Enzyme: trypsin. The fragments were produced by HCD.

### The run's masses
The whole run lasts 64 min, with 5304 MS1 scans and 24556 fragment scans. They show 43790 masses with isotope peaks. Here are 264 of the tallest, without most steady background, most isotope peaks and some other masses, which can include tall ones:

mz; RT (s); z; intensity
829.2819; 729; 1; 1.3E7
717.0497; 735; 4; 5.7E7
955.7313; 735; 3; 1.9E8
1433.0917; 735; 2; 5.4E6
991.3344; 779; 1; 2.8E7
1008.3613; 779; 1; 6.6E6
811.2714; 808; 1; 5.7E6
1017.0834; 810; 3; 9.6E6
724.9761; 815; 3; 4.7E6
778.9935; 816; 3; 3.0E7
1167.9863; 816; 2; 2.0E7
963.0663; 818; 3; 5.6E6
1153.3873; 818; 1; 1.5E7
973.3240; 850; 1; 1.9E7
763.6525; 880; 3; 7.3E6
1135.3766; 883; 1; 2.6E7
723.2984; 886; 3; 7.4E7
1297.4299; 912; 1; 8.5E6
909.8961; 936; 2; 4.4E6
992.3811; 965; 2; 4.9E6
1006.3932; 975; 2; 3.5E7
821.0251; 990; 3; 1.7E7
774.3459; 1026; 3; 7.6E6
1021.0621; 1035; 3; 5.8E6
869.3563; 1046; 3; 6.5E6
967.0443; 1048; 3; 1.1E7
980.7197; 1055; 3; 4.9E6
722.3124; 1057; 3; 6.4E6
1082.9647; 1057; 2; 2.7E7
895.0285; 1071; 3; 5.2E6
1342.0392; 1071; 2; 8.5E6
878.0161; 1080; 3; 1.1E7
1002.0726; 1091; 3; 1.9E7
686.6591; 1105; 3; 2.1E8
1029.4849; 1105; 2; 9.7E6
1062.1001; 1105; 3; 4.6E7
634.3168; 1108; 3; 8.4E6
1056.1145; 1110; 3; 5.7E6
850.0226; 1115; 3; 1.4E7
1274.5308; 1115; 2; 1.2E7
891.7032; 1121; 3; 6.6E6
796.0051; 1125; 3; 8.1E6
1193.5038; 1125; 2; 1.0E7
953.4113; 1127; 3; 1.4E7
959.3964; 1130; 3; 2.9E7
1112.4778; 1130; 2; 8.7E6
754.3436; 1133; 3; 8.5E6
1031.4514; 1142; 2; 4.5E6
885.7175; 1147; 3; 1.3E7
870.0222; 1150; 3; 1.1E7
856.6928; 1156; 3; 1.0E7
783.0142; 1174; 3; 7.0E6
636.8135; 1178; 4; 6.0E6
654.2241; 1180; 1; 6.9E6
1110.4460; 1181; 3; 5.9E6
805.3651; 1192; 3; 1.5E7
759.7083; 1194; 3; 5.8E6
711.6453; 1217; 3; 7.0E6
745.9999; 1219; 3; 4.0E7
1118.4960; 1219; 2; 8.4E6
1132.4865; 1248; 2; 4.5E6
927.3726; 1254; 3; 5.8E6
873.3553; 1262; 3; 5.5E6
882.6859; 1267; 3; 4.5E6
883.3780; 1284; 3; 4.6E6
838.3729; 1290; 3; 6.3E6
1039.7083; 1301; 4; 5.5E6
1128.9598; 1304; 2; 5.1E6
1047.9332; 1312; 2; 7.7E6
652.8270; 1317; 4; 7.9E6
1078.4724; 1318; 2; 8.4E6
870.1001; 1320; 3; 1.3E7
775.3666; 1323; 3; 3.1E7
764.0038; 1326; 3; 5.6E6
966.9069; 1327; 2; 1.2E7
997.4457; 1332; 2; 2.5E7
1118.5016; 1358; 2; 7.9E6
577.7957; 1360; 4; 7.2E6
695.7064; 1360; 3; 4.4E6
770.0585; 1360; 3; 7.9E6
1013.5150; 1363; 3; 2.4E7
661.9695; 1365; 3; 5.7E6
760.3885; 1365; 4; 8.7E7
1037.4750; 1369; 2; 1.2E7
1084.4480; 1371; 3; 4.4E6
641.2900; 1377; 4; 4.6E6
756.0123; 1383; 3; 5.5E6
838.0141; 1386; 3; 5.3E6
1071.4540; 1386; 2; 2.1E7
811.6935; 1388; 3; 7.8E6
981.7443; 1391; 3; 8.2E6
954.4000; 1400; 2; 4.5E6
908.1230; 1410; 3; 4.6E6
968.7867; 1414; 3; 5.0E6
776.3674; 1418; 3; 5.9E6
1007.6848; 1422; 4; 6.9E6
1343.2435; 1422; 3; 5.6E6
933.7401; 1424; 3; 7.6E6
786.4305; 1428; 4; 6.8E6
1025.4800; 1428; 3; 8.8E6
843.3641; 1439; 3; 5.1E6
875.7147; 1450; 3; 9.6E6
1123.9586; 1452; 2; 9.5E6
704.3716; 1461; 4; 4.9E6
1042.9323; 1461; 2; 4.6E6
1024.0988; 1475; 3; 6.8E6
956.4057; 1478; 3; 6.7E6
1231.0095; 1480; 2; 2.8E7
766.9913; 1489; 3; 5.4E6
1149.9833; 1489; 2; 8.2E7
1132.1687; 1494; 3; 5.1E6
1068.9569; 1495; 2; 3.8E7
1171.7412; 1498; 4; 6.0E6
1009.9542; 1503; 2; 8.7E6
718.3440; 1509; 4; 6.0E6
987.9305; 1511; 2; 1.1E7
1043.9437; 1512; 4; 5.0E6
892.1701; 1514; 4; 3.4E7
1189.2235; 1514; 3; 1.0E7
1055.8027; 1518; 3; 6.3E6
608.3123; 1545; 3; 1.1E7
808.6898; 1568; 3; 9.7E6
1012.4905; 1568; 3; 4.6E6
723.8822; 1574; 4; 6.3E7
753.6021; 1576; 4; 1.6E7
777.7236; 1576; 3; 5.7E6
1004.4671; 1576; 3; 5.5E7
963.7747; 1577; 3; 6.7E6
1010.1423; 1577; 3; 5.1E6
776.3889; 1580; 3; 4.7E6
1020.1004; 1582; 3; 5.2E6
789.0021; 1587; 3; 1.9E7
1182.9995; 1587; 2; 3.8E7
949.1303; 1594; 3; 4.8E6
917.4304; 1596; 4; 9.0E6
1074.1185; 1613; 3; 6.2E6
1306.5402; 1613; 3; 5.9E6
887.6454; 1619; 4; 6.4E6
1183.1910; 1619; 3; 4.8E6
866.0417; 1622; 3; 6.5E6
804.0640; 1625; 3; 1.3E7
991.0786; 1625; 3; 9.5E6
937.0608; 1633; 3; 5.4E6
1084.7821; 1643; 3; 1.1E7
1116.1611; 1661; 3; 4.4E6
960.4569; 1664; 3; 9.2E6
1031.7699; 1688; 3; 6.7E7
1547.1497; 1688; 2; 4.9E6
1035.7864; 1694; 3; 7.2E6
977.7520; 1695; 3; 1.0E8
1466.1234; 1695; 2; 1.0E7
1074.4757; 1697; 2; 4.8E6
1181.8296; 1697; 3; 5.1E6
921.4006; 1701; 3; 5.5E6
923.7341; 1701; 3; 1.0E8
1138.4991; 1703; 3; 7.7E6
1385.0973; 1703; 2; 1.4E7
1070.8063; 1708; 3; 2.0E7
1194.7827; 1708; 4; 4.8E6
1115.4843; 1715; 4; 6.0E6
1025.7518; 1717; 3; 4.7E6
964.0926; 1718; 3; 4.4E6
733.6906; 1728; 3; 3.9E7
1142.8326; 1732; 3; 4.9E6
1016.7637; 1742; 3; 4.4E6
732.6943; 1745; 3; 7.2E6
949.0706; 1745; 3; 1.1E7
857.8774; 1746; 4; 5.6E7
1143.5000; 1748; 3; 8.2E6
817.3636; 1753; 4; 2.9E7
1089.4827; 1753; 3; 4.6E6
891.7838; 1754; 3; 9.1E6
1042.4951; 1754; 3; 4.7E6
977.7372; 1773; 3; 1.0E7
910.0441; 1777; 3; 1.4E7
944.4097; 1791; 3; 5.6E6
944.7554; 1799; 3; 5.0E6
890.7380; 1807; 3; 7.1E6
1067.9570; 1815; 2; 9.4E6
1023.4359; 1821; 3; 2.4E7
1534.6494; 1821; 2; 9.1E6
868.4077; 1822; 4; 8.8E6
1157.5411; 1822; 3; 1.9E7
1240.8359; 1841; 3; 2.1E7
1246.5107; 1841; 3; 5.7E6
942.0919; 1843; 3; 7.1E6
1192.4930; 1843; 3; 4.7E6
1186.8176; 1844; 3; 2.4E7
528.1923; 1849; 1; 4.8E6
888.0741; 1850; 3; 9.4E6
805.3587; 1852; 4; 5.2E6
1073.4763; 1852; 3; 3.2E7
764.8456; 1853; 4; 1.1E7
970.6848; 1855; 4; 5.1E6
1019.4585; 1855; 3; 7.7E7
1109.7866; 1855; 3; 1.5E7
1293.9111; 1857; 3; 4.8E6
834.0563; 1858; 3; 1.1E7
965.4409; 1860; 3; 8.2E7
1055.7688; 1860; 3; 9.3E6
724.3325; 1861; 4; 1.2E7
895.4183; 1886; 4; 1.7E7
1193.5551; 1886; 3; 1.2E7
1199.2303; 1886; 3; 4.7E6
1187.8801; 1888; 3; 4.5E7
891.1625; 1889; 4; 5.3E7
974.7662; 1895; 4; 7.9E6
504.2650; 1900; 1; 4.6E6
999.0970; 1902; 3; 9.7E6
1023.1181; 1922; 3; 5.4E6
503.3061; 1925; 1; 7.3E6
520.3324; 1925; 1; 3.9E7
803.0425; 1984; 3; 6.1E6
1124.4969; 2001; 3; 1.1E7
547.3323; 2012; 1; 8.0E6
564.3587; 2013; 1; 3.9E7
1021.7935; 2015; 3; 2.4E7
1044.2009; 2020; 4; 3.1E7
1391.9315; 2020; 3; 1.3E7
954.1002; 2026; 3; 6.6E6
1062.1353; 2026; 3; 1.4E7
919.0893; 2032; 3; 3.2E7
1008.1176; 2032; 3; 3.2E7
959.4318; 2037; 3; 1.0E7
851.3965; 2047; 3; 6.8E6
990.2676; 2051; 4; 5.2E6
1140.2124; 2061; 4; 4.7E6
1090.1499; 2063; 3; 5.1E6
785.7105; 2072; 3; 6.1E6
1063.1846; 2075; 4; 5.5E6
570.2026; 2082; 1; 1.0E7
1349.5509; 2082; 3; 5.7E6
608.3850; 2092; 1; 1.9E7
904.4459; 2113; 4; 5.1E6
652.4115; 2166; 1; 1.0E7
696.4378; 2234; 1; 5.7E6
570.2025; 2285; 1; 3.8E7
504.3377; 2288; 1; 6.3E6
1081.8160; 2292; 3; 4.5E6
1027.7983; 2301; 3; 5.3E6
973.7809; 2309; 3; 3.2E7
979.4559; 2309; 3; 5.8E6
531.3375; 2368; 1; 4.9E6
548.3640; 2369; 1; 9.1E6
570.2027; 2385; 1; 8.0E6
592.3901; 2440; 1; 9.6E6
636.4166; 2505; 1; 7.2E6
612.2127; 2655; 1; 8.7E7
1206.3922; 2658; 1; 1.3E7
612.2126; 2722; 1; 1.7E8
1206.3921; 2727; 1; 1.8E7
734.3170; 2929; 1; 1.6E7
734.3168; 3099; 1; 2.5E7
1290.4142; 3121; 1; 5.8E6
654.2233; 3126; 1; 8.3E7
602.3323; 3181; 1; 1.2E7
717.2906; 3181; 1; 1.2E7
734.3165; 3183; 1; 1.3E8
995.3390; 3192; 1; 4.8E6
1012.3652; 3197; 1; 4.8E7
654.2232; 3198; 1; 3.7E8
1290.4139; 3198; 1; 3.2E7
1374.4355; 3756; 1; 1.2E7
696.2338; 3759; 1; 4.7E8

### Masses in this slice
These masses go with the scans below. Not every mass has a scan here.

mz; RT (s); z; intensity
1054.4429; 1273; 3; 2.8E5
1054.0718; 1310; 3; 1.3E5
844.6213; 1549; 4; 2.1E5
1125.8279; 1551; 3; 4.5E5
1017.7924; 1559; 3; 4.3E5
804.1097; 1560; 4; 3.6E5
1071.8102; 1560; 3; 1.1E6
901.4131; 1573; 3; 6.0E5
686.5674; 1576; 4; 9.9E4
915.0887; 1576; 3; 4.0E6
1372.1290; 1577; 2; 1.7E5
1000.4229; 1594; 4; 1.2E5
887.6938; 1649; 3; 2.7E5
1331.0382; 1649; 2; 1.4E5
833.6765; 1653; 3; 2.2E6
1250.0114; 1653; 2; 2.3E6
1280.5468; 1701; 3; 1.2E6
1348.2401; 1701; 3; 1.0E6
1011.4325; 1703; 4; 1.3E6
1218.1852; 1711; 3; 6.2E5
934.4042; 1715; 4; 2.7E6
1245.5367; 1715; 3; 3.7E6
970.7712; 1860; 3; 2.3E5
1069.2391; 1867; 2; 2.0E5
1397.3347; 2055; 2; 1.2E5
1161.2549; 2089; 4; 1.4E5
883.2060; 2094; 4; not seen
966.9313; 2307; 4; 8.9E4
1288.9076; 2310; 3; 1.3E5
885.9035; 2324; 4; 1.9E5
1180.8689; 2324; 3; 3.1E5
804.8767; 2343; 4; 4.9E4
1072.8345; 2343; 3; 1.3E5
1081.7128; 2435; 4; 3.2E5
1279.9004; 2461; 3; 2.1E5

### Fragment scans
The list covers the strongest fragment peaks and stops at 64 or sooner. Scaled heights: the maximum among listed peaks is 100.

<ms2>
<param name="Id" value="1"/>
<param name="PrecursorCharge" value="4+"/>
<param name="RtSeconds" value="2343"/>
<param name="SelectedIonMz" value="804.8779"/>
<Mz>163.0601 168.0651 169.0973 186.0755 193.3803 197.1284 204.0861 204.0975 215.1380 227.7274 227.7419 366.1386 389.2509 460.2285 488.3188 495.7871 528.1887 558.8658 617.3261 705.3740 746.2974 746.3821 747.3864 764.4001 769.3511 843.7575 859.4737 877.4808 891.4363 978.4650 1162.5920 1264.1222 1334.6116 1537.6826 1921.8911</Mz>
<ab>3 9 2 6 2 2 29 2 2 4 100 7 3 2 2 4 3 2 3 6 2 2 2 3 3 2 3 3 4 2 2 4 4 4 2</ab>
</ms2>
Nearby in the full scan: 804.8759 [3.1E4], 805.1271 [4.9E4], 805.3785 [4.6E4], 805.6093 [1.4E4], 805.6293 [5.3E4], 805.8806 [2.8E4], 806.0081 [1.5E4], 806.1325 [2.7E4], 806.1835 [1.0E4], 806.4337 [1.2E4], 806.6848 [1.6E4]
Fragment matches:
168.0651 → HexNAc-2H2O
169.0973 → AP internal
186.0755 → HexNAc-H2O
197.1284 → b2-H2O
204.0861 → HexNAc
215.1380 → b2
366.1386 → HexHexNAc
389.2509 → y3
488.3188 → y4
528.1887 → Hex2HexNAc
617.3261 → b6
705.3740 → y6
746.3821 → b7-H2O
764.4001 → b7
859.4737 → b8-H2O
877.4808 → b8
891.4363 → y8
978.4650 → y9
1162.5920 → Y0++
1264.1222 → Y1++
1334.6116 → y13
Candidate: ITAPAYFILGGN[Glycan:HexNAc2Hex3]QSGEGC[Carbamidomethyl]VITR
Conf.: 90%
Other candidates: none

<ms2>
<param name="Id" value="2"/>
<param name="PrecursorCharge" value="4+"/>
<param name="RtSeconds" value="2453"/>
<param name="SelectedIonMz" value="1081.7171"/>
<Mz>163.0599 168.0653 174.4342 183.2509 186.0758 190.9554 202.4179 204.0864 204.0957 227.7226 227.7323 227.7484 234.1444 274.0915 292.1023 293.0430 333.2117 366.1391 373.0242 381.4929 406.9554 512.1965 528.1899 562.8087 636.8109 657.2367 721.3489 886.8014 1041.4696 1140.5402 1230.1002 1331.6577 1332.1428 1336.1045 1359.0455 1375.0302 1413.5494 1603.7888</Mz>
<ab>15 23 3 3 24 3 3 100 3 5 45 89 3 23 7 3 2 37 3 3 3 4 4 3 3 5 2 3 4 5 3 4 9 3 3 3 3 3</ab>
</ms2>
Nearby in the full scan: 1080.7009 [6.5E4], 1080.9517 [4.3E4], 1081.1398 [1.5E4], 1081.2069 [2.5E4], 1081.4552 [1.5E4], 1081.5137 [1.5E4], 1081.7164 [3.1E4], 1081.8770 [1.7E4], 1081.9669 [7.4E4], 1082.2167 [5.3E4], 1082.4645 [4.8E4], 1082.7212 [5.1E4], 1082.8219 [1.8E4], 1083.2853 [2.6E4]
Fragment matches: none
Candidate: no reliable match

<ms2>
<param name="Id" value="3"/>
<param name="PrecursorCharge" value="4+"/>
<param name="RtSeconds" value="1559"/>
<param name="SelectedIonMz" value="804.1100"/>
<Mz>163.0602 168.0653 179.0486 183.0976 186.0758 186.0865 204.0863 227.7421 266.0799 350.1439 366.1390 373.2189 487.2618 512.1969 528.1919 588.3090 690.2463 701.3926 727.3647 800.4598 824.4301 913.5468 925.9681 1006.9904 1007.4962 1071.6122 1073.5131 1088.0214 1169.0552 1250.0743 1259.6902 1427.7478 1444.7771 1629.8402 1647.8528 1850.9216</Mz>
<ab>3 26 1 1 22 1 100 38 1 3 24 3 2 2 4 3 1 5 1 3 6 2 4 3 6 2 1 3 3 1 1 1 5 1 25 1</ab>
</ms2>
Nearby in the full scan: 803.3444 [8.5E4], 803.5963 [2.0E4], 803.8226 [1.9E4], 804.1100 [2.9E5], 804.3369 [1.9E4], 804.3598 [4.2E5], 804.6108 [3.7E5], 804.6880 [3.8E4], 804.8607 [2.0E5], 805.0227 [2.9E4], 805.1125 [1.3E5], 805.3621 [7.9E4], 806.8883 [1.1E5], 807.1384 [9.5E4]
Fragment matches:
168.0653 → HexNAc-2H2O
186.0758 → HexNAc-H2O
186.0865 → b2
204.0863 → HexNAc
366.1390 → HexHexNAc
373.2189 → y3
487.2618 → y4
512.1969 → HexHexNAcFuc
528.1919 → Hex2HexNAc
588.3090 → y5
701.3926 → y6
727.3647 → b8-NH3
800.4598 → y7
824.4301 → Y1++
913.5468 → y8
925.9681 → Y2++
1006.9904 → Y3++
1007.4962 → Y3++ isotope
1071.6122 → y10
1088.0214 → Y4++
1169.0552 → Y5++
1259.6902 → y12
1444.7771 → Y0
1647.8528 → Y1
1850.9216 → Y2
Candidate: AN[Glycan:HexNAc4Hex5Fuc1]STGTLVITNPTR
Conf.: 90%
Other candidates: none

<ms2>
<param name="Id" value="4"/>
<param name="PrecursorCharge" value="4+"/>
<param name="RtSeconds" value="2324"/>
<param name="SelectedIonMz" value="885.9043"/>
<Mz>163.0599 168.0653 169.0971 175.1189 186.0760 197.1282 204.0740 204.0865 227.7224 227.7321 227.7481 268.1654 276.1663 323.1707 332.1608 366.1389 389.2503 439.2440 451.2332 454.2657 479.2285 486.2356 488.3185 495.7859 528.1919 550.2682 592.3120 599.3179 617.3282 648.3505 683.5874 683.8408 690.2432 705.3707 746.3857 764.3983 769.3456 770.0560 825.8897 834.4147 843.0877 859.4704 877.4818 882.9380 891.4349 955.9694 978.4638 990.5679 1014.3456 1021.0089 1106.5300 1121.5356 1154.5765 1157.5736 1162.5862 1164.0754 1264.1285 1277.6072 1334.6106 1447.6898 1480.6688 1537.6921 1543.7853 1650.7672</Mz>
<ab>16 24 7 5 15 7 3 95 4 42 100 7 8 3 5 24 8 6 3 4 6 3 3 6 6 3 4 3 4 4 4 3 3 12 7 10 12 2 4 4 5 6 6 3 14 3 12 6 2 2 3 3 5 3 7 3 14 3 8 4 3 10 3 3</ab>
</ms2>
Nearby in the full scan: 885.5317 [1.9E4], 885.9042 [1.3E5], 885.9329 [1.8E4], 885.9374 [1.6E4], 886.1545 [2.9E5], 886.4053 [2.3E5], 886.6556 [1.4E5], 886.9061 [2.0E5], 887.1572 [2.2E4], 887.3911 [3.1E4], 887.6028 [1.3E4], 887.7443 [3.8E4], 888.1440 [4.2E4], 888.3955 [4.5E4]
Fragment matches:
168.0653 → HexNAc-2H2O
169.0971 → AP internal
175.1189 → y1
186.0760 → HexNAc-H2O
197.1282 → b2-H2O
204.0865 → HexNAc
268.1654 → b3-H2O
276.1663 → y2
332.1608 → PAY internal
366.1389 → HexHexNAc
389.2503 → y3
454.2657 → b5
479.2285 → PAYF internal
488.3185 → y4
528.1919 → Hex2HexNAc
592.3120 → PAYFI internal
599.3179 → b6-H2O
617.3282 → b6
648.3505 → y5
705.3707 → y6
746.3857 → b7-H2O
764.3983 → b7
834.4147 → y7
843.0877 → Y1+++
859.4704 → b8-H2O
877.4818 → b8
891.4349 → y8
978.4638 → y9
990.5679 → b9
1106.5300 → y10
1162.5862 → Y0++
1264.1285 → Y1++
1334.6106 → y13
1447.6898 → y14
Candidate: ITAPAYFILGGN[Glycan:HexNAc2Hex5]QSGEGC[Carbamidomethyl]VITR
Conf.: 90%
Other candidates: none

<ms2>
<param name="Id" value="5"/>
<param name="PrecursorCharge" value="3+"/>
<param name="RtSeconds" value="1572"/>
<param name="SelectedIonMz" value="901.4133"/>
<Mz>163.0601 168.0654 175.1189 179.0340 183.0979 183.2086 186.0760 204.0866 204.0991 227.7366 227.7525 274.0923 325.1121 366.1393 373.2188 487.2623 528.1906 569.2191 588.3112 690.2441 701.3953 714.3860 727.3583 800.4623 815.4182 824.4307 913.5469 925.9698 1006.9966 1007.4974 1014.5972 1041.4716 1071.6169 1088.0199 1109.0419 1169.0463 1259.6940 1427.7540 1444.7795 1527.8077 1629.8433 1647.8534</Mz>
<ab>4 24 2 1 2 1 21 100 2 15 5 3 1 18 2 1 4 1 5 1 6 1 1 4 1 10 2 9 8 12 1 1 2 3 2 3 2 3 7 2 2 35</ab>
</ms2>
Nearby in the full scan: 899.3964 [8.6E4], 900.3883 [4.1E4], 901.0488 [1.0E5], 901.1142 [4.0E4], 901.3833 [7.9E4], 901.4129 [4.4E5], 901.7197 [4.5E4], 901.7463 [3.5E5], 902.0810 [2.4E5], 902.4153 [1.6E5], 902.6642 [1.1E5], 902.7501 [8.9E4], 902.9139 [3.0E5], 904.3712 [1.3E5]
Fragment matches:
168.0654 → HexNAc-2H2O
175.1189 → y1
186.0760 → HexNAc-H2O
204.0866 → HexNAc
366.1393 → HexHexNAc
373.2188 → y3
487.2623 → y4
528.1906 → Hex2HexNAc
588.3112 → y5
701.3953 → y6
727.3583 → b8-NH3
800.4623 → y7
824.4307 → Y1++
913.5469 → y8
925.9698 → Y2++
1006.9966 → Y3++
1007.4974 → Y3++ isotope
1014.5972 → y9
1071.6169 → y10
1088.0199 → Y4++
1169.0463 → Y5++
1259.6940 → y12
1444.7795 → Y0
1647.8534 → Y1
Candidate: AN[Glycan:HexNAc3Hex4]STGTLVITNPTR
Conf.: 90%
Other candidates: none

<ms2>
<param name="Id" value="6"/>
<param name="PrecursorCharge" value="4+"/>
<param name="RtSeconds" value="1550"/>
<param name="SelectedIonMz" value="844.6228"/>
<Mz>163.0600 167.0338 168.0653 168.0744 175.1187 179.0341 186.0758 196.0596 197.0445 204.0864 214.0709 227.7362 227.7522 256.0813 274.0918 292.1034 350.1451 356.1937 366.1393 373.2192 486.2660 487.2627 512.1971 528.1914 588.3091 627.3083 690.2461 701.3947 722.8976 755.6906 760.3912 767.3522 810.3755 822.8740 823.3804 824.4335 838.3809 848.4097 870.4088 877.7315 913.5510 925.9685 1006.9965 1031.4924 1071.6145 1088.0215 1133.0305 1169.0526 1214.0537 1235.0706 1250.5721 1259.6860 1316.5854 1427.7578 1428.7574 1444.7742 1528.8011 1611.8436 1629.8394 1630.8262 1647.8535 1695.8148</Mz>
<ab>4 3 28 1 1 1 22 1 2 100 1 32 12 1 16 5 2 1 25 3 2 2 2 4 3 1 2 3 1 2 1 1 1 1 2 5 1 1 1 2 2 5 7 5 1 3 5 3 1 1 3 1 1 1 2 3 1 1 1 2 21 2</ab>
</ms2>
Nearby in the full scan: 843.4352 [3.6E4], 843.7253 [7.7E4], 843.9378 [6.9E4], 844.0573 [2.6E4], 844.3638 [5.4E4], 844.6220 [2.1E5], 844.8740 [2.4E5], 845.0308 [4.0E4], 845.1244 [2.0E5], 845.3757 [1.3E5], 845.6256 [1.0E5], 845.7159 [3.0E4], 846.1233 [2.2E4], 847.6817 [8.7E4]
Fragment matches:
168.0653 → HexNAc-2H2O
168.0744 → b2-H2O
175.1187 → y1
186.0758 → HexNAc-H2O
204.0864 → HexNAc
356.1937 → y3-NH3
366.1393 → HexHexNAc
373.2192 → y3
487.2627 → y4
512.1971 → HexHexNAcFuc
528.1914 → Hex2HexNAc
588.3091 → y5
627.3083 → b7-H2O
701.3947 → y6
722.8976 → Y0++
824.4335 → Y1++
913.5510 → y8
925.9685 → Y2++
1006.9965 → Y3++
1071.6145 → y10
1088.0215 → Y4++
1169.0526 → Y5++
1259.6860 → y12
1444.7742 → Y0
1647.8535 → Y1
Candidate: ANSTGTLVITNPTR carrying about 1931 Da of N-glycan of unsettled composition
Conf.: 90%
Other candidates: none

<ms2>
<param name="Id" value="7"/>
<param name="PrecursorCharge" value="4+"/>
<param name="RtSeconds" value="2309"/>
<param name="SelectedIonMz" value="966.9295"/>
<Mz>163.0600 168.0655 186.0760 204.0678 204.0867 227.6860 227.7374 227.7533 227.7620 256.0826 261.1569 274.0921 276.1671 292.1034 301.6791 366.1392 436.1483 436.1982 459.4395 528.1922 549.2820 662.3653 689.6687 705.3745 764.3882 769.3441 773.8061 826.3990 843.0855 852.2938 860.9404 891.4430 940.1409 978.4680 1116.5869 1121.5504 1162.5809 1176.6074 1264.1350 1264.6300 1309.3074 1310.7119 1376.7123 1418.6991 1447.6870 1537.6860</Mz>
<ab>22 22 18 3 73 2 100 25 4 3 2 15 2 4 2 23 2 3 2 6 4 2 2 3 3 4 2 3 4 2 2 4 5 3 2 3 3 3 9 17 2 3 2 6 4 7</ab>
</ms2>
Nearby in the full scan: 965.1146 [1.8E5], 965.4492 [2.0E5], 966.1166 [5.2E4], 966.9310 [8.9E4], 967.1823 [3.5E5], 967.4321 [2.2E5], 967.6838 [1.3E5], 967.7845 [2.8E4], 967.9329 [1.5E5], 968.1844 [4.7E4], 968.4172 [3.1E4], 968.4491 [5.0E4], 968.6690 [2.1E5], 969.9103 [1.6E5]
Fragment matches:
168.0655 → HexNAc-2H2O
186.0760 → HexNAc-H2O
204.0867 → HexNAc
276.1671 → y2
366.1392 → HexHexNAc
528.1922 → Hex2HexNAc
705.3745 → y6
764.3882 → b7
843.0855 → Y1+++
891.4430 → y8
978.4680 → y9
1162.5809 → Y0++
1264.1350 → Y1++
1264.6300 → Y1++ isotope
1447.6870 → y14
Candidate: ITAPAYFILGGNQSGEGC[Carbamidomethyl]VITR, glycosylated (about 1541 Da of glycan, composition uncertain)
Conf.: 90%
Other candidates: none

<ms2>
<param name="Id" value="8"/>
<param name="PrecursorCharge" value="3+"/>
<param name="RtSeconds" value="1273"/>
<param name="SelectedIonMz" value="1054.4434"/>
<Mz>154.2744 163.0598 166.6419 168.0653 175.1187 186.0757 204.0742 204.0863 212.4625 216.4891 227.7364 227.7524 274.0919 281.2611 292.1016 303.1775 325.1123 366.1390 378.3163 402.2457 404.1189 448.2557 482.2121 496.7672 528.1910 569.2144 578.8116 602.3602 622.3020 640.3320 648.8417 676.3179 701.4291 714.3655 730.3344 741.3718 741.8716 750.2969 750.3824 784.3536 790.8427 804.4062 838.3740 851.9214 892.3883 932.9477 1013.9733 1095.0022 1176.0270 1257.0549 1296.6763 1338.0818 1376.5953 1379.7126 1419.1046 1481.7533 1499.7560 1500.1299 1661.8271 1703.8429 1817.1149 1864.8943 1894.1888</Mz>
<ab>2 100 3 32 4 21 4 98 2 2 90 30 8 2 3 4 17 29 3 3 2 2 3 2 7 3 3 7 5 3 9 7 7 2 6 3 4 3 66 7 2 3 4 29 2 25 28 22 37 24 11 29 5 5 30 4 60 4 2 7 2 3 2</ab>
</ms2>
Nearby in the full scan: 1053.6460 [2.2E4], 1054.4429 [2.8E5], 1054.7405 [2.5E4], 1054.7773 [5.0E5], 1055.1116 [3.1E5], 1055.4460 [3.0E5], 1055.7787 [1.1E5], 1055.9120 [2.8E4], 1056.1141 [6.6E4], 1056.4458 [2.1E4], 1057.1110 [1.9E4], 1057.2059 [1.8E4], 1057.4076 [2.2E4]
Fragment matches:
168.0653 → HexNAc-2H2O
175.1187 → y1
186.0757 → HexNAc-H2O
204.0863 → HexNAc
303.1775 → y2
366.1390 → HexHexNAc
402.2457 → y3
482.2121 → b4
496.7672 → y9-NH3++
528.1910 → Hex2HexNAc
602.3602 → y5
622.3020 → Y3+++
648.8417 → Y0++
676.3179 → Y4+++
701.4291 → y6
730.3344 → Y5+++
750.3824 → Y1++
851.9214 → Y2++
932.9477 → Y3++
1013.9733 → Y4++
1095.0022 → Y5++
1296.6763 → Y0
1499.7560 → Y1
1864.8943 → Y3
Candidate: WTGHNVTVVQR carrying about 1865 Da of N-glycan of unsettled composition
Conf.: 90%
Other candidates: none

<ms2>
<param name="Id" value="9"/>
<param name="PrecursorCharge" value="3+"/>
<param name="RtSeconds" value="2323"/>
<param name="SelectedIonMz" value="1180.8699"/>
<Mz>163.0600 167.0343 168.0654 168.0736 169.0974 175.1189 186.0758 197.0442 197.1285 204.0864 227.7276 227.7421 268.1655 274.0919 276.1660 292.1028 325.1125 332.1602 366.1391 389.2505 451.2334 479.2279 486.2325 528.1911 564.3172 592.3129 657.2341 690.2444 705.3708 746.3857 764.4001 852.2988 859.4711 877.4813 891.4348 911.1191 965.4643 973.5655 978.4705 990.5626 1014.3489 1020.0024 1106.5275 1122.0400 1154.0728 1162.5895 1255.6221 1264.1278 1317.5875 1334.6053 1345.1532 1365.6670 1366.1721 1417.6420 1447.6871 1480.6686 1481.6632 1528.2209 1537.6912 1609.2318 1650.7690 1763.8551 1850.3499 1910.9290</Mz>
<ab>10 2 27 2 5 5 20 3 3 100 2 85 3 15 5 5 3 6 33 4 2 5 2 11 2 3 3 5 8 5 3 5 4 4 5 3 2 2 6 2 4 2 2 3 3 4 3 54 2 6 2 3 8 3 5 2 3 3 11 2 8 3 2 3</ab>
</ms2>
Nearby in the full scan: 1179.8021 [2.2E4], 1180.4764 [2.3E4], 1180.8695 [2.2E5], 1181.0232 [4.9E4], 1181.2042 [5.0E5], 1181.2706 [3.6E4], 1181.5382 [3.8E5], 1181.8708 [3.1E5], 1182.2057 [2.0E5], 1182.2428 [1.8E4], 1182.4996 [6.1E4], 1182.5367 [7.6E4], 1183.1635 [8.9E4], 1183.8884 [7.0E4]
Fragment matches:
168.0654 → HexNAc-2H2O
169.0974 → AP internal
175.1189 → y1
186.0758 → HexNAc-H2O
197.1285 → b2-H2O
204.0864 → HexNAc
268.1655 → b3-H2O
276.1660 → y2
332.1602 → PAY internal
366.1391 → HexHexNAc
389.2505 → y3
479.2279 → PAYF internal
528.1911 → Hex2HexNAc
592.3129 → PAYFI internal
705.3708 → y6
746.3857 → b7-H2O
764.4001 → b7
859.4711 → b8-H2O
877.4813 → b8
891.4348 → y8
978.4705 → y9
990.5626 → b9
1020.0024 → y19++
1106.5275 → y10
1162.5895 → Y0++
1264.1278 → Y1++
1317.5875 → y13-NH3
1334.6053 → y13
1365.6670 → Y2++
1366.1721 → Y2++ isotope
1447.6871 → y14
Candidate: ITAPAYFILGGNQSGEGC[Carbamidomethyl]VITR, glycosylated (about 1216 Da of glycan, composition uncertain)
Conf.: 90%
Other candidates: none

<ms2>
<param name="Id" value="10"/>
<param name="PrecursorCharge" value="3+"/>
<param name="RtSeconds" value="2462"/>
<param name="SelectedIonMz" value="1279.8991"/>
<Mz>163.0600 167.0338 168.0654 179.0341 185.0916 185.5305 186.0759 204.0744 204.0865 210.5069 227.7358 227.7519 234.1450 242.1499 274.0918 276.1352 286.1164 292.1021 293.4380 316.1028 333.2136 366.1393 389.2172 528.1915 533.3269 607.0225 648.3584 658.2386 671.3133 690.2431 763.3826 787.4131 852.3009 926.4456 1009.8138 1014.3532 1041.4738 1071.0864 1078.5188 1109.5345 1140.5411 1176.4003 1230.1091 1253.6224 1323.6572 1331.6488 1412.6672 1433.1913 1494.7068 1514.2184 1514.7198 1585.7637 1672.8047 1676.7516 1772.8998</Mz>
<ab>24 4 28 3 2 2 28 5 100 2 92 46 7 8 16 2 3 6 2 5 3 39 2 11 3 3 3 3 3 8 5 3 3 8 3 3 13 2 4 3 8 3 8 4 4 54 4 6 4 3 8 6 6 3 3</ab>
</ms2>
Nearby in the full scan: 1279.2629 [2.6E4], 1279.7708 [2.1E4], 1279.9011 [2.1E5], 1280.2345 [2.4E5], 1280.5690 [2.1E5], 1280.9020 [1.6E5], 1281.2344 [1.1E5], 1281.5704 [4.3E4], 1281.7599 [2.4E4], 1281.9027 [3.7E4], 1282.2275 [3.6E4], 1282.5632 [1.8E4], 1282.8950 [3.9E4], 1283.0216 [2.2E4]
Fragment matches:
168.0654 → HexNAc-2H2O
186.0759 → HexNAc-H2O
204.0865 → HexNAc
234.1450 → y2
242.1499 → b2
276.1352 → QF internal
333.2136 → y3
366.1393 → HexHexNAc
389.2172 → b3
528.1915 → Hex2HexNAc
533.3269 → y5
648.3584 → y6
671.3133 → b7-NH3
763.3826 → y7
787.4131 → b8
926.4456 → y8
1009.8138 → Y3+++
1041.4738 → y9
1078.5188 → b11
1109.5345 → y21++
1140.5411 → y10
1230.1091 → Y0++
1253.6224 → y11
1331.6488 → Y1++
1433.1913 → Y2++
1514.2184 → Y3++
1514.7198 → Y3++ isotope
1585.7637 → y14
1672.8047 → y15
Candidate: IQFGGANVSGFQIVDYDDSLVSK with an N-glycan of about 1378 Da, composition not settled
Conf.: 90%
Other candidates: none

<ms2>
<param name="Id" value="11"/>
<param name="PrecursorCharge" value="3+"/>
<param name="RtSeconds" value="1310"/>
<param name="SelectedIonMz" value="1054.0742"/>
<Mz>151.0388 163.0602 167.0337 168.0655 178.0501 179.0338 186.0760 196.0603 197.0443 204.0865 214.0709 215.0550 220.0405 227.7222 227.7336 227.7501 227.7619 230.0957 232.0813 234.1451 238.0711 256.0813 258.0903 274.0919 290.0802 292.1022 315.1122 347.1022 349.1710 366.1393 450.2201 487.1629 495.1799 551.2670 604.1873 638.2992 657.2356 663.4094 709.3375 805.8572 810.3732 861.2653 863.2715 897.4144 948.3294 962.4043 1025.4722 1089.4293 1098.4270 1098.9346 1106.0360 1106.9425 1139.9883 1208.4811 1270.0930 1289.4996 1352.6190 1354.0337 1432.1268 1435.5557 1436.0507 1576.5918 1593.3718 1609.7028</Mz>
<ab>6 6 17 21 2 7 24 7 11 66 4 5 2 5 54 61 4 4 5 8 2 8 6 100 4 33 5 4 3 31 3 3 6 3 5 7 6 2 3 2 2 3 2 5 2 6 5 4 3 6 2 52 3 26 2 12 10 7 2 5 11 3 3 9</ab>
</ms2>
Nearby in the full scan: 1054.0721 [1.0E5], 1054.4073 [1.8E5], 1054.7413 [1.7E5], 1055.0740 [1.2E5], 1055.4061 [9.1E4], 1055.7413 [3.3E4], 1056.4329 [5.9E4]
Fragment matches:
168.0655 → HexNAc-2H2O
186.0760 → HexNAc-H2O
204.0865 → HexNAc
230.0957 → PC[Carbamidomethyl]-CO internal
234.1451 → y2
258.0903 → PC[Carbamidomethyl] internal
274.0919 → NeuAc-H2O
290.0802 → b2
292.1022 → NeuAc
315.1122 → GPC[Carbamidomethyl] internal
347.1022 → b3
349.1710 → y3
366.1393 → HexHexNAc
450.2201 → y4
551.2670 → y5
604.1873 → b5
638.2992 → y6
657.2356 → HexHexNAcNeuAc
709.3375 → y7
861.2653 → b7
897.4144 → y9
962.4043 → y18++
1025.4722 → y10
1106.9425 → Y0++
1208.4811 → Y1++
1352.6190 → y13
1609.7028 → y15
Candidate: C[Carbamidomethyl]EGPC[Carbamidomethyl]PC[Carbamidomethyl]PTEQSTASTTDSK + O-linked sugar of composition HexNAc1Hex1NeuAc2 (+947.323 Da) (site open)
Conf.: 90%
Other candidates: none

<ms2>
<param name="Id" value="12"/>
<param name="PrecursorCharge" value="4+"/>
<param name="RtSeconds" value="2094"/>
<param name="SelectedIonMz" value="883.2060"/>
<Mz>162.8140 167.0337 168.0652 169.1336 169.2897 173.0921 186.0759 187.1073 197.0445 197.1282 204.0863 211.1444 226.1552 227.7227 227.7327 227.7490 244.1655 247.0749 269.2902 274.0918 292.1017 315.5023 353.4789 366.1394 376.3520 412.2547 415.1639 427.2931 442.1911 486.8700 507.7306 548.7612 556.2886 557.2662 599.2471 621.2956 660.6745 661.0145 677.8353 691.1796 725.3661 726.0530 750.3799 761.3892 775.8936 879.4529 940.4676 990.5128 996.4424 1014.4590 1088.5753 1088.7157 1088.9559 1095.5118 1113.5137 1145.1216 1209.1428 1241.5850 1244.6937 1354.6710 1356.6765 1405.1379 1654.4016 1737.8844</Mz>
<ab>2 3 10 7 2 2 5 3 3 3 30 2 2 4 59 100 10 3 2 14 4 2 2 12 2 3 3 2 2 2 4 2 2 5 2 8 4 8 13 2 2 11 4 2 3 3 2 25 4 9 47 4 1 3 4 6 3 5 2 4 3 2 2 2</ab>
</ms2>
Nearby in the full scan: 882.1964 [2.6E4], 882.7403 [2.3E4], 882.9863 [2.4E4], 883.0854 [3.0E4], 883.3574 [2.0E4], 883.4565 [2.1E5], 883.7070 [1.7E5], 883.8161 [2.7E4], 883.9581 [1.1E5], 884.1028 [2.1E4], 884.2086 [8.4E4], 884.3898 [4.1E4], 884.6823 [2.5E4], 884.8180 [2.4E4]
Fragment matches:
173.0921 → a2
226.1552 → y2-H2O
244.1655 → y2
412.2547 → y4
415.1639 → PAMD internal
442.1911 → PSQE internal
507.7306 → b10++
557.2662 → b11++
599.2471 → PSPAMD internal
621.2956 → b12++
660.6745 → y19+++
661.0145 → y19+++ isotope
677.8353 → b13++
726.0530 → y21+++
750.3799 → b8-H2O
775.8936 → b15++
990.5128 → y19++
996.4424 → b10-H2O
1014.4590 → b10
1088.5753 → y21++
1095.5118 → b11-H2O
1113.5137 → b11
1145.1216 → y22++
1209.1428 → y23++
1241.5850 → b12
1354.6710 → b13
Candidate: EASKPSPAMDVQLPVPSQEVPARPSVMTSTPAPK
Conf.: 60%
Other candidates: anything else (confidence 40%)

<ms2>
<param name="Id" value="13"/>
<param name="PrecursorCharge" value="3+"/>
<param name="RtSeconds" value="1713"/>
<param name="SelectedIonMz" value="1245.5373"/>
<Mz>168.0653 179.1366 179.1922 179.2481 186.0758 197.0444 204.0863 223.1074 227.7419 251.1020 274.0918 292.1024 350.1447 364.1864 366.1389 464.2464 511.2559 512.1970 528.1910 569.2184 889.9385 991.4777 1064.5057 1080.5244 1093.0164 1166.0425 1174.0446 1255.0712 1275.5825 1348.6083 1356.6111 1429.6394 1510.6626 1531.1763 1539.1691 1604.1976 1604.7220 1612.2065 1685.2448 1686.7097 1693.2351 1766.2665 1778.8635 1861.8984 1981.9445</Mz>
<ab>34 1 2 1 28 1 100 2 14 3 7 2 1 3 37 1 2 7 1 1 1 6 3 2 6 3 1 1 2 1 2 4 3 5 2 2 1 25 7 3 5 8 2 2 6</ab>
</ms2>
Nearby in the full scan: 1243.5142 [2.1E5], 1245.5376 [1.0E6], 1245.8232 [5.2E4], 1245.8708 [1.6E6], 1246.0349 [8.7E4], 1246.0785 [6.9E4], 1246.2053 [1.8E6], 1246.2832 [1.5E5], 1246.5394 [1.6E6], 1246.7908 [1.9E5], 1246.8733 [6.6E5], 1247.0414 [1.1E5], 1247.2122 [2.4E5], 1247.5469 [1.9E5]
Fragment matches:
168.0653 → HexNAc-2H2O
186.0758 → HexNAc-H2O
204.0863 → HexNAc
223.1074 → a2
251.1020 → b2
364.1864 → b3
366.1389 → HexHexNAc
464.2464 → y4
511.2559 → b4
512.1970 → HexHexNAcFuc
528.1910 → Hex2HexNAc
889.9385 → Y0++
991.4777 → Y1++
1064.5057 → Y1+Fuc++
1093.0164 → Y2++
1166.0425 → Y2+Fuc++
1174.0446 → Y3++
1255.0712 → Y4++
1778.8635 → Y0
1981.9445 → Y1
Candidate: SYIFIYDGNKNSTTR with an N-glycan of about 1956 Da, composition not settled
Conf.: 90%
Other candidates: none

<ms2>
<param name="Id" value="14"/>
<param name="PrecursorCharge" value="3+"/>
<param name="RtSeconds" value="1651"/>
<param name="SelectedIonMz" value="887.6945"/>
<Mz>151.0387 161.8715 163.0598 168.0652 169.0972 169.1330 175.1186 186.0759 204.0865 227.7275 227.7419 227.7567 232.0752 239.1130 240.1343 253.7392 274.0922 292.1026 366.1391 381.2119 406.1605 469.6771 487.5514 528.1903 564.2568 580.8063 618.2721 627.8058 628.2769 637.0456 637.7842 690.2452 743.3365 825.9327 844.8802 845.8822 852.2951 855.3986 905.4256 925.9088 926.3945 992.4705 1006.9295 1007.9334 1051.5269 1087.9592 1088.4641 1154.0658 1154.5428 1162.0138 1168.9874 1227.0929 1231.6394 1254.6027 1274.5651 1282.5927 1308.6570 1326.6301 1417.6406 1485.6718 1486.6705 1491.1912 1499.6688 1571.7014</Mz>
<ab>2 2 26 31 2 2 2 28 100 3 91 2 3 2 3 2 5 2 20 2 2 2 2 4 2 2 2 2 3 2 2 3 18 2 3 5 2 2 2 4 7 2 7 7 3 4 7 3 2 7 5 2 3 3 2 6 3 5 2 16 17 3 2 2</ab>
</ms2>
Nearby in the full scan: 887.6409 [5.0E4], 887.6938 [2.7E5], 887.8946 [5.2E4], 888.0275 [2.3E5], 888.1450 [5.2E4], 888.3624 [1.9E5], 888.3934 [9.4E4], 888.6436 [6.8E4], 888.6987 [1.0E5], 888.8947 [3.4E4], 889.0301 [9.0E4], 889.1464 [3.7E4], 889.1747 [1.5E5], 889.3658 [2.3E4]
Fragment matches:
168.0652 → HexNAc-2H2O
169.0972 → AP internal
186.0759 → HexNAc-H2O
204.0865 → HexNAc
232.0752 → b2
366.1391 → HexHexNAc
381.2119 → y3
528.1903 → Hex2HexNAc
628.2769 → y5
743.3365 → Y1++
844.8802 → Y2++
855.3986 → y7
925.9088 → Y3++
1006.9295 → Y4++
1051.5269 → y9
1087.9592 → Y5++
1088.4641 → Y5++ isotope
1282.5927 → Y0
1485.6718 → Y1
1486.6705 → Y1 isotope
Candidate: C[Carbamidomethyl]APVNISC[Carbamidomethyl]YAK with an N-glycan of about 1378 Da, composition not settled
Conf.: 90%
Other candidates: none

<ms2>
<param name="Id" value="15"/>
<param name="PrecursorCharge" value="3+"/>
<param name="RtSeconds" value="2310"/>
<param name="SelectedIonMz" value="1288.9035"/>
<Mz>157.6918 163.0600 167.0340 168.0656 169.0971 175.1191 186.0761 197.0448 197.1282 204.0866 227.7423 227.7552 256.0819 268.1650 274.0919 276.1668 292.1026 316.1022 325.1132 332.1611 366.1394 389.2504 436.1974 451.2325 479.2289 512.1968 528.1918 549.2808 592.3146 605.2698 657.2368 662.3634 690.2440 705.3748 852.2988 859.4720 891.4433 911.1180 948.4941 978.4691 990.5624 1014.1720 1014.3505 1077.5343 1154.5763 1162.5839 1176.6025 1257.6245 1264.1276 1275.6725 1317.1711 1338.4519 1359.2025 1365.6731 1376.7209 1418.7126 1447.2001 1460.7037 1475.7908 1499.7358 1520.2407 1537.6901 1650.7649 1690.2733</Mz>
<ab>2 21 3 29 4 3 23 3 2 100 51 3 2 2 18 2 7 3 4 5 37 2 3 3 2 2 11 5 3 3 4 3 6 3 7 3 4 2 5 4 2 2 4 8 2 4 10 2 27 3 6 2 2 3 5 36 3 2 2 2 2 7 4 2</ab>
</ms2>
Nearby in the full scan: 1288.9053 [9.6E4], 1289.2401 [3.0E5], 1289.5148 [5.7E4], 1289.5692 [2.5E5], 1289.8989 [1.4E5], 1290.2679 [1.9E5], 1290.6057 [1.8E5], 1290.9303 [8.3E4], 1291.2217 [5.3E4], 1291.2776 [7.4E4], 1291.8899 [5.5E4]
Fragment matches:
168.0656 → HexNAc-2H2O
169.0971 → AP internal
175.1191 → y1
186.0761 → HexNAc-H2O
197.1282 → b2-H2O
204.0866 → HexNAc
268.1650 → b3-H2O
276.1668 → y2
332.1611 → PAY internal
366.1394 → HexHexNAc
389.2504 → y3
479.2289 → PAYF internal
528.1918 → Hex2HexNAc
592.3146 → PAYFI internal
705.3748 → y6
859.4720 → b8-H2O
891.4433 → y8
978.4691 → y9
990.5624 → b9
1162.5839 → Y0++
1264.1276 → Y1++
1365.6731 → Y2++
Candidate: ITAPAYFILGGNQSGEGC[Carbamidomethyl]VITR with an N-glycan of about 1541 Da, composition not settled
Conf.: 90%
Other candidates: none

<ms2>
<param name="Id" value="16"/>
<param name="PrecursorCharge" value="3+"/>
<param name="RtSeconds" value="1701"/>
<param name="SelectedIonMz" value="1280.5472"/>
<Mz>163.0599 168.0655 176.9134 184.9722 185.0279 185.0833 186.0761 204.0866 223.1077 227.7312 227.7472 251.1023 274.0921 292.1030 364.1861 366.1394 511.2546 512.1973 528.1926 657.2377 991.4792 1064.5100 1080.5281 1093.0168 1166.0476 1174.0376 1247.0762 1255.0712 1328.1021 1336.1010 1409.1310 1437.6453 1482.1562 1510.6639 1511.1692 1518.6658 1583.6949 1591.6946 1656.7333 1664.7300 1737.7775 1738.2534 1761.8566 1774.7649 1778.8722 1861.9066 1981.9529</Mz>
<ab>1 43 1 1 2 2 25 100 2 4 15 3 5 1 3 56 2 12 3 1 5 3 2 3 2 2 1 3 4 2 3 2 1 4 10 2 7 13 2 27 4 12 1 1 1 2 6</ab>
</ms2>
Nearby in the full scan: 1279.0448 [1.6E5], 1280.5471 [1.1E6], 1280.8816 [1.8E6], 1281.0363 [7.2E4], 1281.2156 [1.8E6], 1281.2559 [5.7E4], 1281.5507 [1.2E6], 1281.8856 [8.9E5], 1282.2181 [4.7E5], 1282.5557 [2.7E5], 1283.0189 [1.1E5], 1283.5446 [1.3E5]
Fragment matches:
168.0655 → HexNAc-2H2O
186.0761 → HexNAc-H2O
204.0866 → HexNAc
223.1077 → a2
251.1023 → b2
274.0921 → NeuAc-H2O
292.1030 → NeuAc
364.1861 → b3
366.1394 → HexHexNAc
511.2546 → b4
512.1973 → HexHexNAcFuc
528.1926 → Hex2HexNAc
657.2377 → HexHexNAcNeuAc
991.4792 → Y1++
1064.5100 → Y1+Fuc++
1093.0168 → Y2++
1166.0476 → Y2+Fuc++
1174.0376 → Y3++
1255.0712 → Y4++
1336.1010 → Y5++
1778.8722 → Y0
1981.9529 → Y1
Candidate: SYIFIYDGNKN[Glycan:HexNAc4Hex5Fuc1NeuAc1]STTR isolated at M+1
Conf.: 90%
Other candidates: none

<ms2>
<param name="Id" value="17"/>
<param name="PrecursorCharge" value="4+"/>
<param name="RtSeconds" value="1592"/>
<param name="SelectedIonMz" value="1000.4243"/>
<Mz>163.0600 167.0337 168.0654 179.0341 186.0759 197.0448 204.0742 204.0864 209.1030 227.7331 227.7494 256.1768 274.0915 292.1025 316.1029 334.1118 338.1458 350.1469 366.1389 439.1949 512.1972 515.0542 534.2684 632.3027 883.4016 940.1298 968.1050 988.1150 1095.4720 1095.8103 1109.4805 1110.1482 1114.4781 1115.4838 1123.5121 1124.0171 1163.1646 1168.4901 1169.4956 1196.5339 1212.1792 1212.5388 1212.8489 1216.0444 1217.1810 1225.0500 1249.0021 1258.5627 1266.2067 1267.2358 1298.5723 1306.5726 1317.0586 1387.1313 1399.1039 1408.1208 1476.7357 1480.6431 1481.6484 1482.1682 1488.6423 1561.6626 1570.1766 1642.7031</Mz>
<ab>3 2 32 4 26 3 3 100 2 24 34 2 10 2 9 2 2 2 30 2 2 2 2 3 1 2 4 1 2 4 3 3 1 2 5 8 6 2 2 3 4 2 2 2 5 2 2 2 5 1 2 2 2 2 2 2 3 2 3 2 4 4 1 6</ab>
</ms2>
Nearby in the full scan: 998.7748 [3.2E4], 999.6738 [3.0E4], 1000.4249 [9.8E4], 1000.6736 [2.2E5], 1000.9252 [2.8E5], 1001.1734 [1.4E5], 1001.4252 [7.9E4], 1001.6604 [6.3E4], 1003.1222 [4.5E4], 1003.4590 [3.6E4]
Fragment matches:
168.0654 → HexNAc-2H2O
186.0759 → HexNAc-H2O
204.0864 → HexNAc
209.1030 → b2
338.1458 → b3
366.1389 → HexHexNAc
439.1949 → b4
512.1972 → HexHexNAcFuc
534.2684 → b5-H2O
632.3027 → y5
883.4016 → y7
1123.5121 → Y1++
1124.0171 → Y1++ isotope
1196.5339 → y10-H2O
1225.0500 → Y2++
1387.1313 → Y4++
Candidate: HAETIYNISMNHPQEMK carrying about 1956 Da of N-glycan of unsettled composition
Conf.: 90%
Other candidates: none

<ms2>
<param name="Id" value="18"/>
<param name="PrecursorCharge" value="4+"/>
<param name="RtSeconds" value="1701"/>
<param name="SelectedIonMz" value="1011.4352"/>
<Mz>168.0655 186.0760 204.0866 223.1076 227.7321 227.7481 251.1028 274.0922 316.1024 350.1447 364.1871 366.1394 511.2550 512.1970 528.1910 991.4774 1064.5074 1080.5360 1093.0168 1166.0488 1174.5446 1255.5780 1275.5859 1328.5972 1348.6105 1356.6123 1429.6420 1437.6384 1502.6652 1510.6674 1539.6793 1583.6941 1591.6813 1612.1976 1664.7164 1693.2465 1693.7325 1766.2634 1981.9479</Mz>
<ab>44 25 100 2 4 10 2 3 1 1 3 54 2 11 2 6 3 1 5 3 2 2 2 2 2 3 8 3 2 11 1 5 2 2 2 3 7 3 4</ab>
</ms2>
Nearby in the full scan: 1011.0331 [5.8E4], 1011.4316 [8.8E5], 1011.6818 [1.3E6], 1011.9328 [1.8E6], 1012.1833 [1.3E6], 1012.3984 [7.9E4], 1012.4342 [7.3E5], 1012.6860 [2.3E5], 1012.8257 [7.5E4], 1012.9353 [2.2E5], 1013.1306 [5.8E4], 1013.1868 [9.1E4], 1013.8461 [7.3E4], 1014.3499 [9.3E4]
Fragment matches:
168.0655 → HexNAc-2H2O
186.0760 → HexNAc-H2O
204.0866 → HexNAc
223.1076 → a2
251.1028 → b2
364.1871 → b3
366.1394 → HexHexNAc
511.2550 → b4
512.1970 → HexHexNAcFuc
528.1910 → Hex2HexNAc
991.4774 → Y1++
1064.5074 → Y1+Fuc++
1093.0168 → Y2++
1166.0488 → Y2+Fuc++
1981.9479 → Y1
Candidate: SYIFIYDGNKNSTTR carrying about 2264 Da of N-glycan of unsettled composition
Conf.: 90%
Other candidates: none

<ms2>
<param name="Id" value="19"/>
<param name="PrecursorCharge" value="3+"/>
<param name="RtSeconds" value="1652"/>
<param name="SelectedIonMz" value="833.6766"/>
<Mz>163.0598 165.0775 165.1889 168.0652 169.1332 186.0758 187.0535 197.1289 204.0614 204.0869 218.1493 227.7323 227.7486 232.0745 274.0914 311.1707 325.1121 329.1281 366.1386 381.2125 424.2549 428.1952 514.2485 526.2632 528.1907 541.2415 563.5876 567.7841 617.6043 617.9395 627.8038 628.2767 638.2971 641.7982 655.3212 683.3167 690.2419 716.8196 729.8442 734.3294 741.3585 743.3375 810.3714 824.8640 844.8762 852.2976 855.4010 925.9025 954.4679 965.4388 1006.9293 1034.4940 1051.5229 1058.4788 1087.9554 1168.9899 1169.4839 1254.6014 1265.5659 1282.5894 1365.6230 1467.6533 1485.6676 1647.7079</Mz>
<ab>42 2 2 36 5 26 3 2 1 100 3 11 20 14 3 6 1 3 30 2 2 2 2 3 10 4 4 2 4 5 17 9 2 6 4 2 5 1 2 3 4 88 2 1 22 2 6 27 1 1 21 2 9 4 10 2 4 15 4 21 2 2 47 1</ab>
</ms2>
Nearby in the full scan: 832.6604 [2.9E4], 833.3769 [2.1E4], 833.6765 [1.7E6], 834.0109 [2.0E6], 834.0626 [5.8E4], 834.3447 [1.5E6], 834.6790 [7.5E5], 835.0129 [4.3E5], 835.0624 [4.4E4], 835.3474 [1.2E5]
Fragment matches:
168.0652 → HexNAc-2H2O
169.1332 → PV-CO internal
186.0758 → HexNAc-H2O
197.1289 → PV internal
204.0869 → HexNAc
218.1493 → y2
232.0745 → b2
311.1707 → PVN internal
329.1281 → b3
366.1386 → HexHexNAc
381.2125 → y3
424.2549 → PVNI internal
428.1952 → b4
526.2632 → y9++
528.1907 → Hex2HexNAc
541.2415 → y4
563.5876 → Y2+++
617.6043 → Y3+++
617.9395 → Y3+++ isotope
628.2767 → y5
638.2971 → b6-NH3
641.7982 → Y0++
655.3212 → b6
741.3585 → y6
743.3375 → Y1++
844.8762 → Y2++
855.4010 → y7
925.9025 → Y3++
954.4679 → y8
1006.9293 → Y4++
1034.4940 → y9-NH3
1051.5229 → y9
1087.9554 → Y5++
1282.5894 → Y0
1485.6676 → Y1
Candidate: C[Carbamidomethyl]APVNISC[Carbamidomethyl]YAK plus an N-glycan near 1216 Da; its composition is open
Conf.: 90%
Other candidates: none

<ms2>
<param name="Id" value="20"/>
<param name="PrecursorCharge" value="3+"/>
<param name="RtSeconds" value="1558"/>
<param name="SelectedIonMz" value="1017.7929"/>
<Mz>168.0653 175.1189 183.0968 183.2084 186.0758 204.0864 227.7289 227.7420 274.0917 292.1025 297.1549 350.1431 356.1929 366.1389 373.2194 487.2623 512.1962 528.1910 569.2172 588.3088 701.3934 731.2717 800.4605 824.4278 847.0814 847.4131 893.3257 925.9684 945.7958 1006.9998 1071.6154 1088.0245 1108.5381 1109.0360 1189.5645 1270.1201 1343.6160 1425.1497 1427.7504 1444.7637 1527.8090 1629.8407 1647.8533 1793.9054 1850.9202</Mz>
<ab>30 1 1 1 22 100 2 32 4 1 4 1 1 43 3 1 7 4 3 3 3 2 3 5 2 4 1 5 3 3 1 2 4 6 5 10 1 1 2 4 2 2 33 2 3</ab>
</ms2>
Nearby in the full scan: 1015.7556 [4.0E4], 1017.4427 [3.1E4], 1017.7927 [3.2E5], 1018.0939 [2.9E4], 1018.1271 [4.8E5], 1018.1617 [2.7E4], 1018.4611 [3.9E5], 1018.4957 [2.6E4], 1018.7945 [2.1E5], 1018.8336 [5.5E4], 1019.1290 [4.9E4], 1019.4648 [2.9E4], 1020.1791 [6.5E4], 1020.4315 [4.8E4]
Fragment matches:
168.0653 → HexNAc-2H2O
175.1189 → y1
186.0758 → HexNAc-H2O
204.0864 → HexNAc
356.1929 → y3-NH3
366.1389 → HexHexNAc
373.2194 → y3
487.2623 → y4
512.1962 → HexHexNAcFuc
528.1910 → Hex2HexNAc
588.3088 → y5
701.3934 → y6
800.4605 → y7
824.4278 → Y1++
925.9684 → Y2++
1006.9998 → Y3++
1071.6154 → y10
1088.0245 → Y4++
1444.7637 → Y0
1647.8533 → Y1
1793.9054 → Y1+Fuc
1850.9202 → Y2
Candidate: ANSTGTLVITNPTR, glycosylated (about 1607 Da of glycan, composition uncertain)
Conf.: 90%
Other candidates: none

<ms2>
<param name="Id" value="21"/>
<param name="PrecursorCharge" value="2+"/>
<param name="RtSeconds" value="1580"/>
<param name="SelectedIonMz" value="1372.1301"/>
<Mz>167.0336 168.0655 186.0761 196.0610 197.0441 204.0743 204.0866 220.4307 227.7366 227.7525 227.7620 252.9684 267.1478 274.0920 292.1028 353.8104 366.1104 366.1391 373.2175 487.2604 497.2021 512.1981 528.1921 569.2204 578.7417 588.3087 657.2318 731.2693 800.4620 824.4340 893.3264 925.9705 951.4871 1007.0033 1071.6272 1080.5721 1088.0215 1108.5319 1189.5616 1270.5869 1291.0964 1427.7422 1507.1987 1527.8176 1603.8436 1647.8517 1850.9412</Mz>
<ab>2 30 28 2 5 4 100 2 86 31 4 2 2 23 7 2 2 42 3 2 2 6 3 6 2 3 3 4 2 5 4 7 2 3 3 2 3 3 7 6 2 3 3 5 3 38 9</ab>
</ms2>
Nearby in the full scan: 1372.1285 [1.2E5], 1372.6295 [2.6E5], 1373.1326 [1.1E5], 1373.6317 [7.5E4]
Fragment matches:
168.0655 → HexNAc-2H2O
186.0761 → HexNAc-H2O
204.0866 → HexNAc
366.1391 → HexHexNAc
373.2175 → y3
487.2604 → y4
528.1921 → Hex2HexNAc
588.3087 → y5
800.4620 → y7
824.4340 → Y1++
925.9705 → Y2++
1007.0033 → Y3++
1088.0215 → Y4++
1647.8517 → Y1
1850.9412 → Y2
Candidate: ANSTGTLVITNPTR plus an N-glycan near 1298 Da; its composition is open
Conf.: 90%
Other candidates: none

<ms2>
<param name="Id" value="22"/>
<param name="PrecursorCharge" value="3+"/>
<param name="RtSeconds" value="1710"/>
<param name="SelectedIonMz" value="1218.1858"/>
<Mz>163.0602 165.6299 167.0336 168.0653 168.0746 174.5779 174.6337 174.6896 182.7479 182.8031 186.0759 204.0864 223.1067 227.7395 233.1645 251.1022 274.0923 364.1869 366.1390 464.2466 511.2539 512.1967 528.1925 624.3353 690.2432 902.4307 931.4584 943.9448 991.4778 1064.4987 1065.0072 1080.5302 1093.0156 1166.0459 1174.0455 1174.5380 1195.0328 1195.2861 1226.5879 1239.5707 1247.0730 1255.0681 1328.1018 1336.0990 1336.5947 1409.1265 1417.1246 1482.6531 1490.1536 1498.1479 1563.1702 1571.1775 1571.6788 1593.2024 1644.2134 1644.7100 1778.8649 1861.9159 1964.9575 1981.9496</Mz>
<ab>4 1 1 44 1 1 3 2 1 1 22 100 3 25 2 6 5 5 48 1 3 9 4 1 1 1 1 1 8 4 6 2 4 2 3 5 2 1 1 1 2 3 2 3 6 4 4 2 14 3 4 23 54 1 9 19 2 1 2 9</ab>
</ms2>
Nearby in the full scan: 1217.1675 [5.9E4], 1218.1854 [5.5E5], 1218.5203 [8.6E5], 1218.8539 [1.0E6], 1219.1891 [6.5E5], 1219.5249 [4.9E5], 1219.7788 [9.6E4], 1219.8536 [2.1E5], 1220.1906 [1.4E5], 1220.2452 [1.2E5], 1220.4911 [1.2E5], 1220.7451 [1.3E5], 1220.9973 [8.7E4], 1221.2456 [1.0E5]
Fragment matches:
168.0653 → HexNAc-2H2O
186.0759 → HexNAc-H2O
204.0864 → HexNAc
223.1067 → a2
251.1022 → b2
364.1869 → b3
366.1390 → HexHexNAc
464.2466 → y4
511.2539 → b4
512.1967 → HexHexNAcFuc
528.1925 → Hex2HexNAc
624.3353 → b5
902.4307 → b7
991.4778 → Y1++
1064.4987 → Y1+Fuc++
1065.0072 → Y1+Fuc++ isotope
1093.0156 → Y2++
1166.0459 → Y2+Fuc++
1174.0455 → Y3++
1174.5380 → Y3++ isotope
1255.0681 → Y4++
1336.0990 → Y5++
1336.5947 → Y5++ isotope
1778.8649 → Y0
1981.9496 → Y1
Candidate: SYIFIYDGNKNSTTR plus an N-glycan near 1874 Da; its composition is open
Conf.: 90%
Other candidates: none

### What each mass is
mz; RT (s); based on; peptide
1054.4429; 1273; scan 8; WTGHNVTVVQR plus an N-glycan near 1865 Da; its composition is open
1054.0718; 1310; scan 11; C[Carbamidomethyl]EGPC[Carbamidomethyl]PC[Carbamidomethyl]PTEQSTASTTDSK + O-linked sugar of composition HexNAc1Hex1NeuAc2 (+947.323 Da) (site open)
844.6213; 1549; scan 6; ANSTGTLVITNPTR plus an N-glycan near 1931 Da; its composition is open
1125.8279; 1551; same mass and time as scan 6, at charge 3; ANSTGTLVITNPTR plus an N-glycan near 1931 Da; its composition is open
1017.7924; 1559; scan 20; ANSTGTLVITNPTR, glycosylated (about 1607 Da of glycan, composition uncertain)
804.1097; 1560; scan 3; AN[Glycan:HexNAc4Hex5Fuc1]STGTLVITNPTR
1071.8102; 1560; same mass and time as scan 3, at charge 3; AN[Glycan:HexNAc4Hex5Fuc1]STGTLVITNPTR
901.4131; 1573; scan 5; AN[Glycan:HexNAc3Hex4]STGTLVITNPTR
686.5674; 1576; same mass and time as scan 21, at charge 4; ANSTGTLVITNPTR, glycosylated (about 1298 Da of glycan, composition uncertain)
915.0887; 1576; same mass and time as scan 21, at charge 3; ANSTGTLVITNPTR, glycosylated (about 1298 Da of glycan, composition uncertain)
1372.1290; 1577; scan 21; ANSTGTLVITNPTR carrying about 1298 Da of N-glycan of unsettled composition
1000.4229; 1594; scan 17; HAETIYNISMNHPQEMK, glycosylated (about 1956 Da of glycan, composition uncertain)
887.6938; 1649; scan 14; C[Carbamidomethyl]APVNISC[Carbamidomethyl]YAK, glycosylated (about 1378 Da of glycan, composition uncertain)
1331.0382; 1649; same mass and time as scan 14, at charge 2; C[Carbamidomethyl]APVNISC[Carbamidomethyl]YAK, glycosylated (about 1378 Da of glycan, composition uncertain)
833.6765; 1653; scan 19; C[Carbamidomethyl]APVNISC[Carbamidomethyl]YAK, glycosylated (about 1216 Da of glycan, composition uncertain)
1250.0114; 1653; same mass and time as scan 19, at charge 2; C[Carbamidomethyl]APVNISC[Carbamidomethyl]YAK, glycosylated (about 1216 Da of glycan, composition uncertain)
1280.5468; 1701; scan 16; SYIFIYDGNKN[Glycan:HexNAc4Hex5Fuc1NeuAc1]STTR isolated at M+1
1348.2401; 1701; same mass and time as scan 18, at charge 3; SYIFIYDGNKNSTTR carrying about 2264 Da of N-glycan of unsettled composition
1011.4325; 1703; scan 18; SYIFIYDGNKNSTTR carrying about 2264 Da of N-glycan of unsettled composition
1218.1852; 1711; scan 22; SYIFIYDGNKNSTTR plus an N-glycan near 1874 Da; its composition is open
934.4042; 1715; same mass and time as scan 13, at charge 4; SYIFIYDGNKNSTTR, glycosylated (about 1956 Da of glycan, composition uncertain)
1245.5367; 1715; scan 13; SYIFIYDGNKNSTTR carrying about 1956 Da of N-glycan of unsettled composition
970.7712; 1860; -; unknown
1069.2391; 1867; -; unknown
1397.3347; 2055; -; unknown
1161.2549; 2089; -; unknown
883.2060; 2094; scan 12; EASKPSPAMDVQLPVPSQEVPARPSVMTSTPAPK (uncertain)
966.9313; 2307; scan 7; ITAPAYFILGGNQSGEGC[Carbamidomethyl]VITR, glycosylated (about 1541 Da of glycan, composition uncertain)
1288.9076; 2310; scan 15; ITAPAYFILGGNQSGEGC[Carbamidomethyl]VITR plus an N-glycan near 1541 Da; its composition is open
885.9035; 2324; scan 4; ITAPAYFILGGN[Glycan:HexNAc2Hex5]QSGEGC[Carbamidomethyl]VITR
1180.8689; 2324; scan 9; ITAPAYFILGGNQSGEGC[Carbamidomethyl]VITR with an N-glycan of about 1216 Da, composition not settled
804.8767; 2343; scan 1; ITAPAYFILGGN[Glycan:HexNAc2Hex3]QSGEGC[Carbamidomethyl]VITR
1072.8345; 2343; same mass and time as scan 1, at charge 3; ITAPAYFILGGN[Glycan:HexNAc2Hex3]QSGEGC[Carbamidomethyl]VITR
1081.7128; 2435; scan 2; unknown
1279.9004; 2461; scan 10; IQFGGANVSGFQIVDYDDSLVSK plus an N-glycan near 1378 Da; its composition is open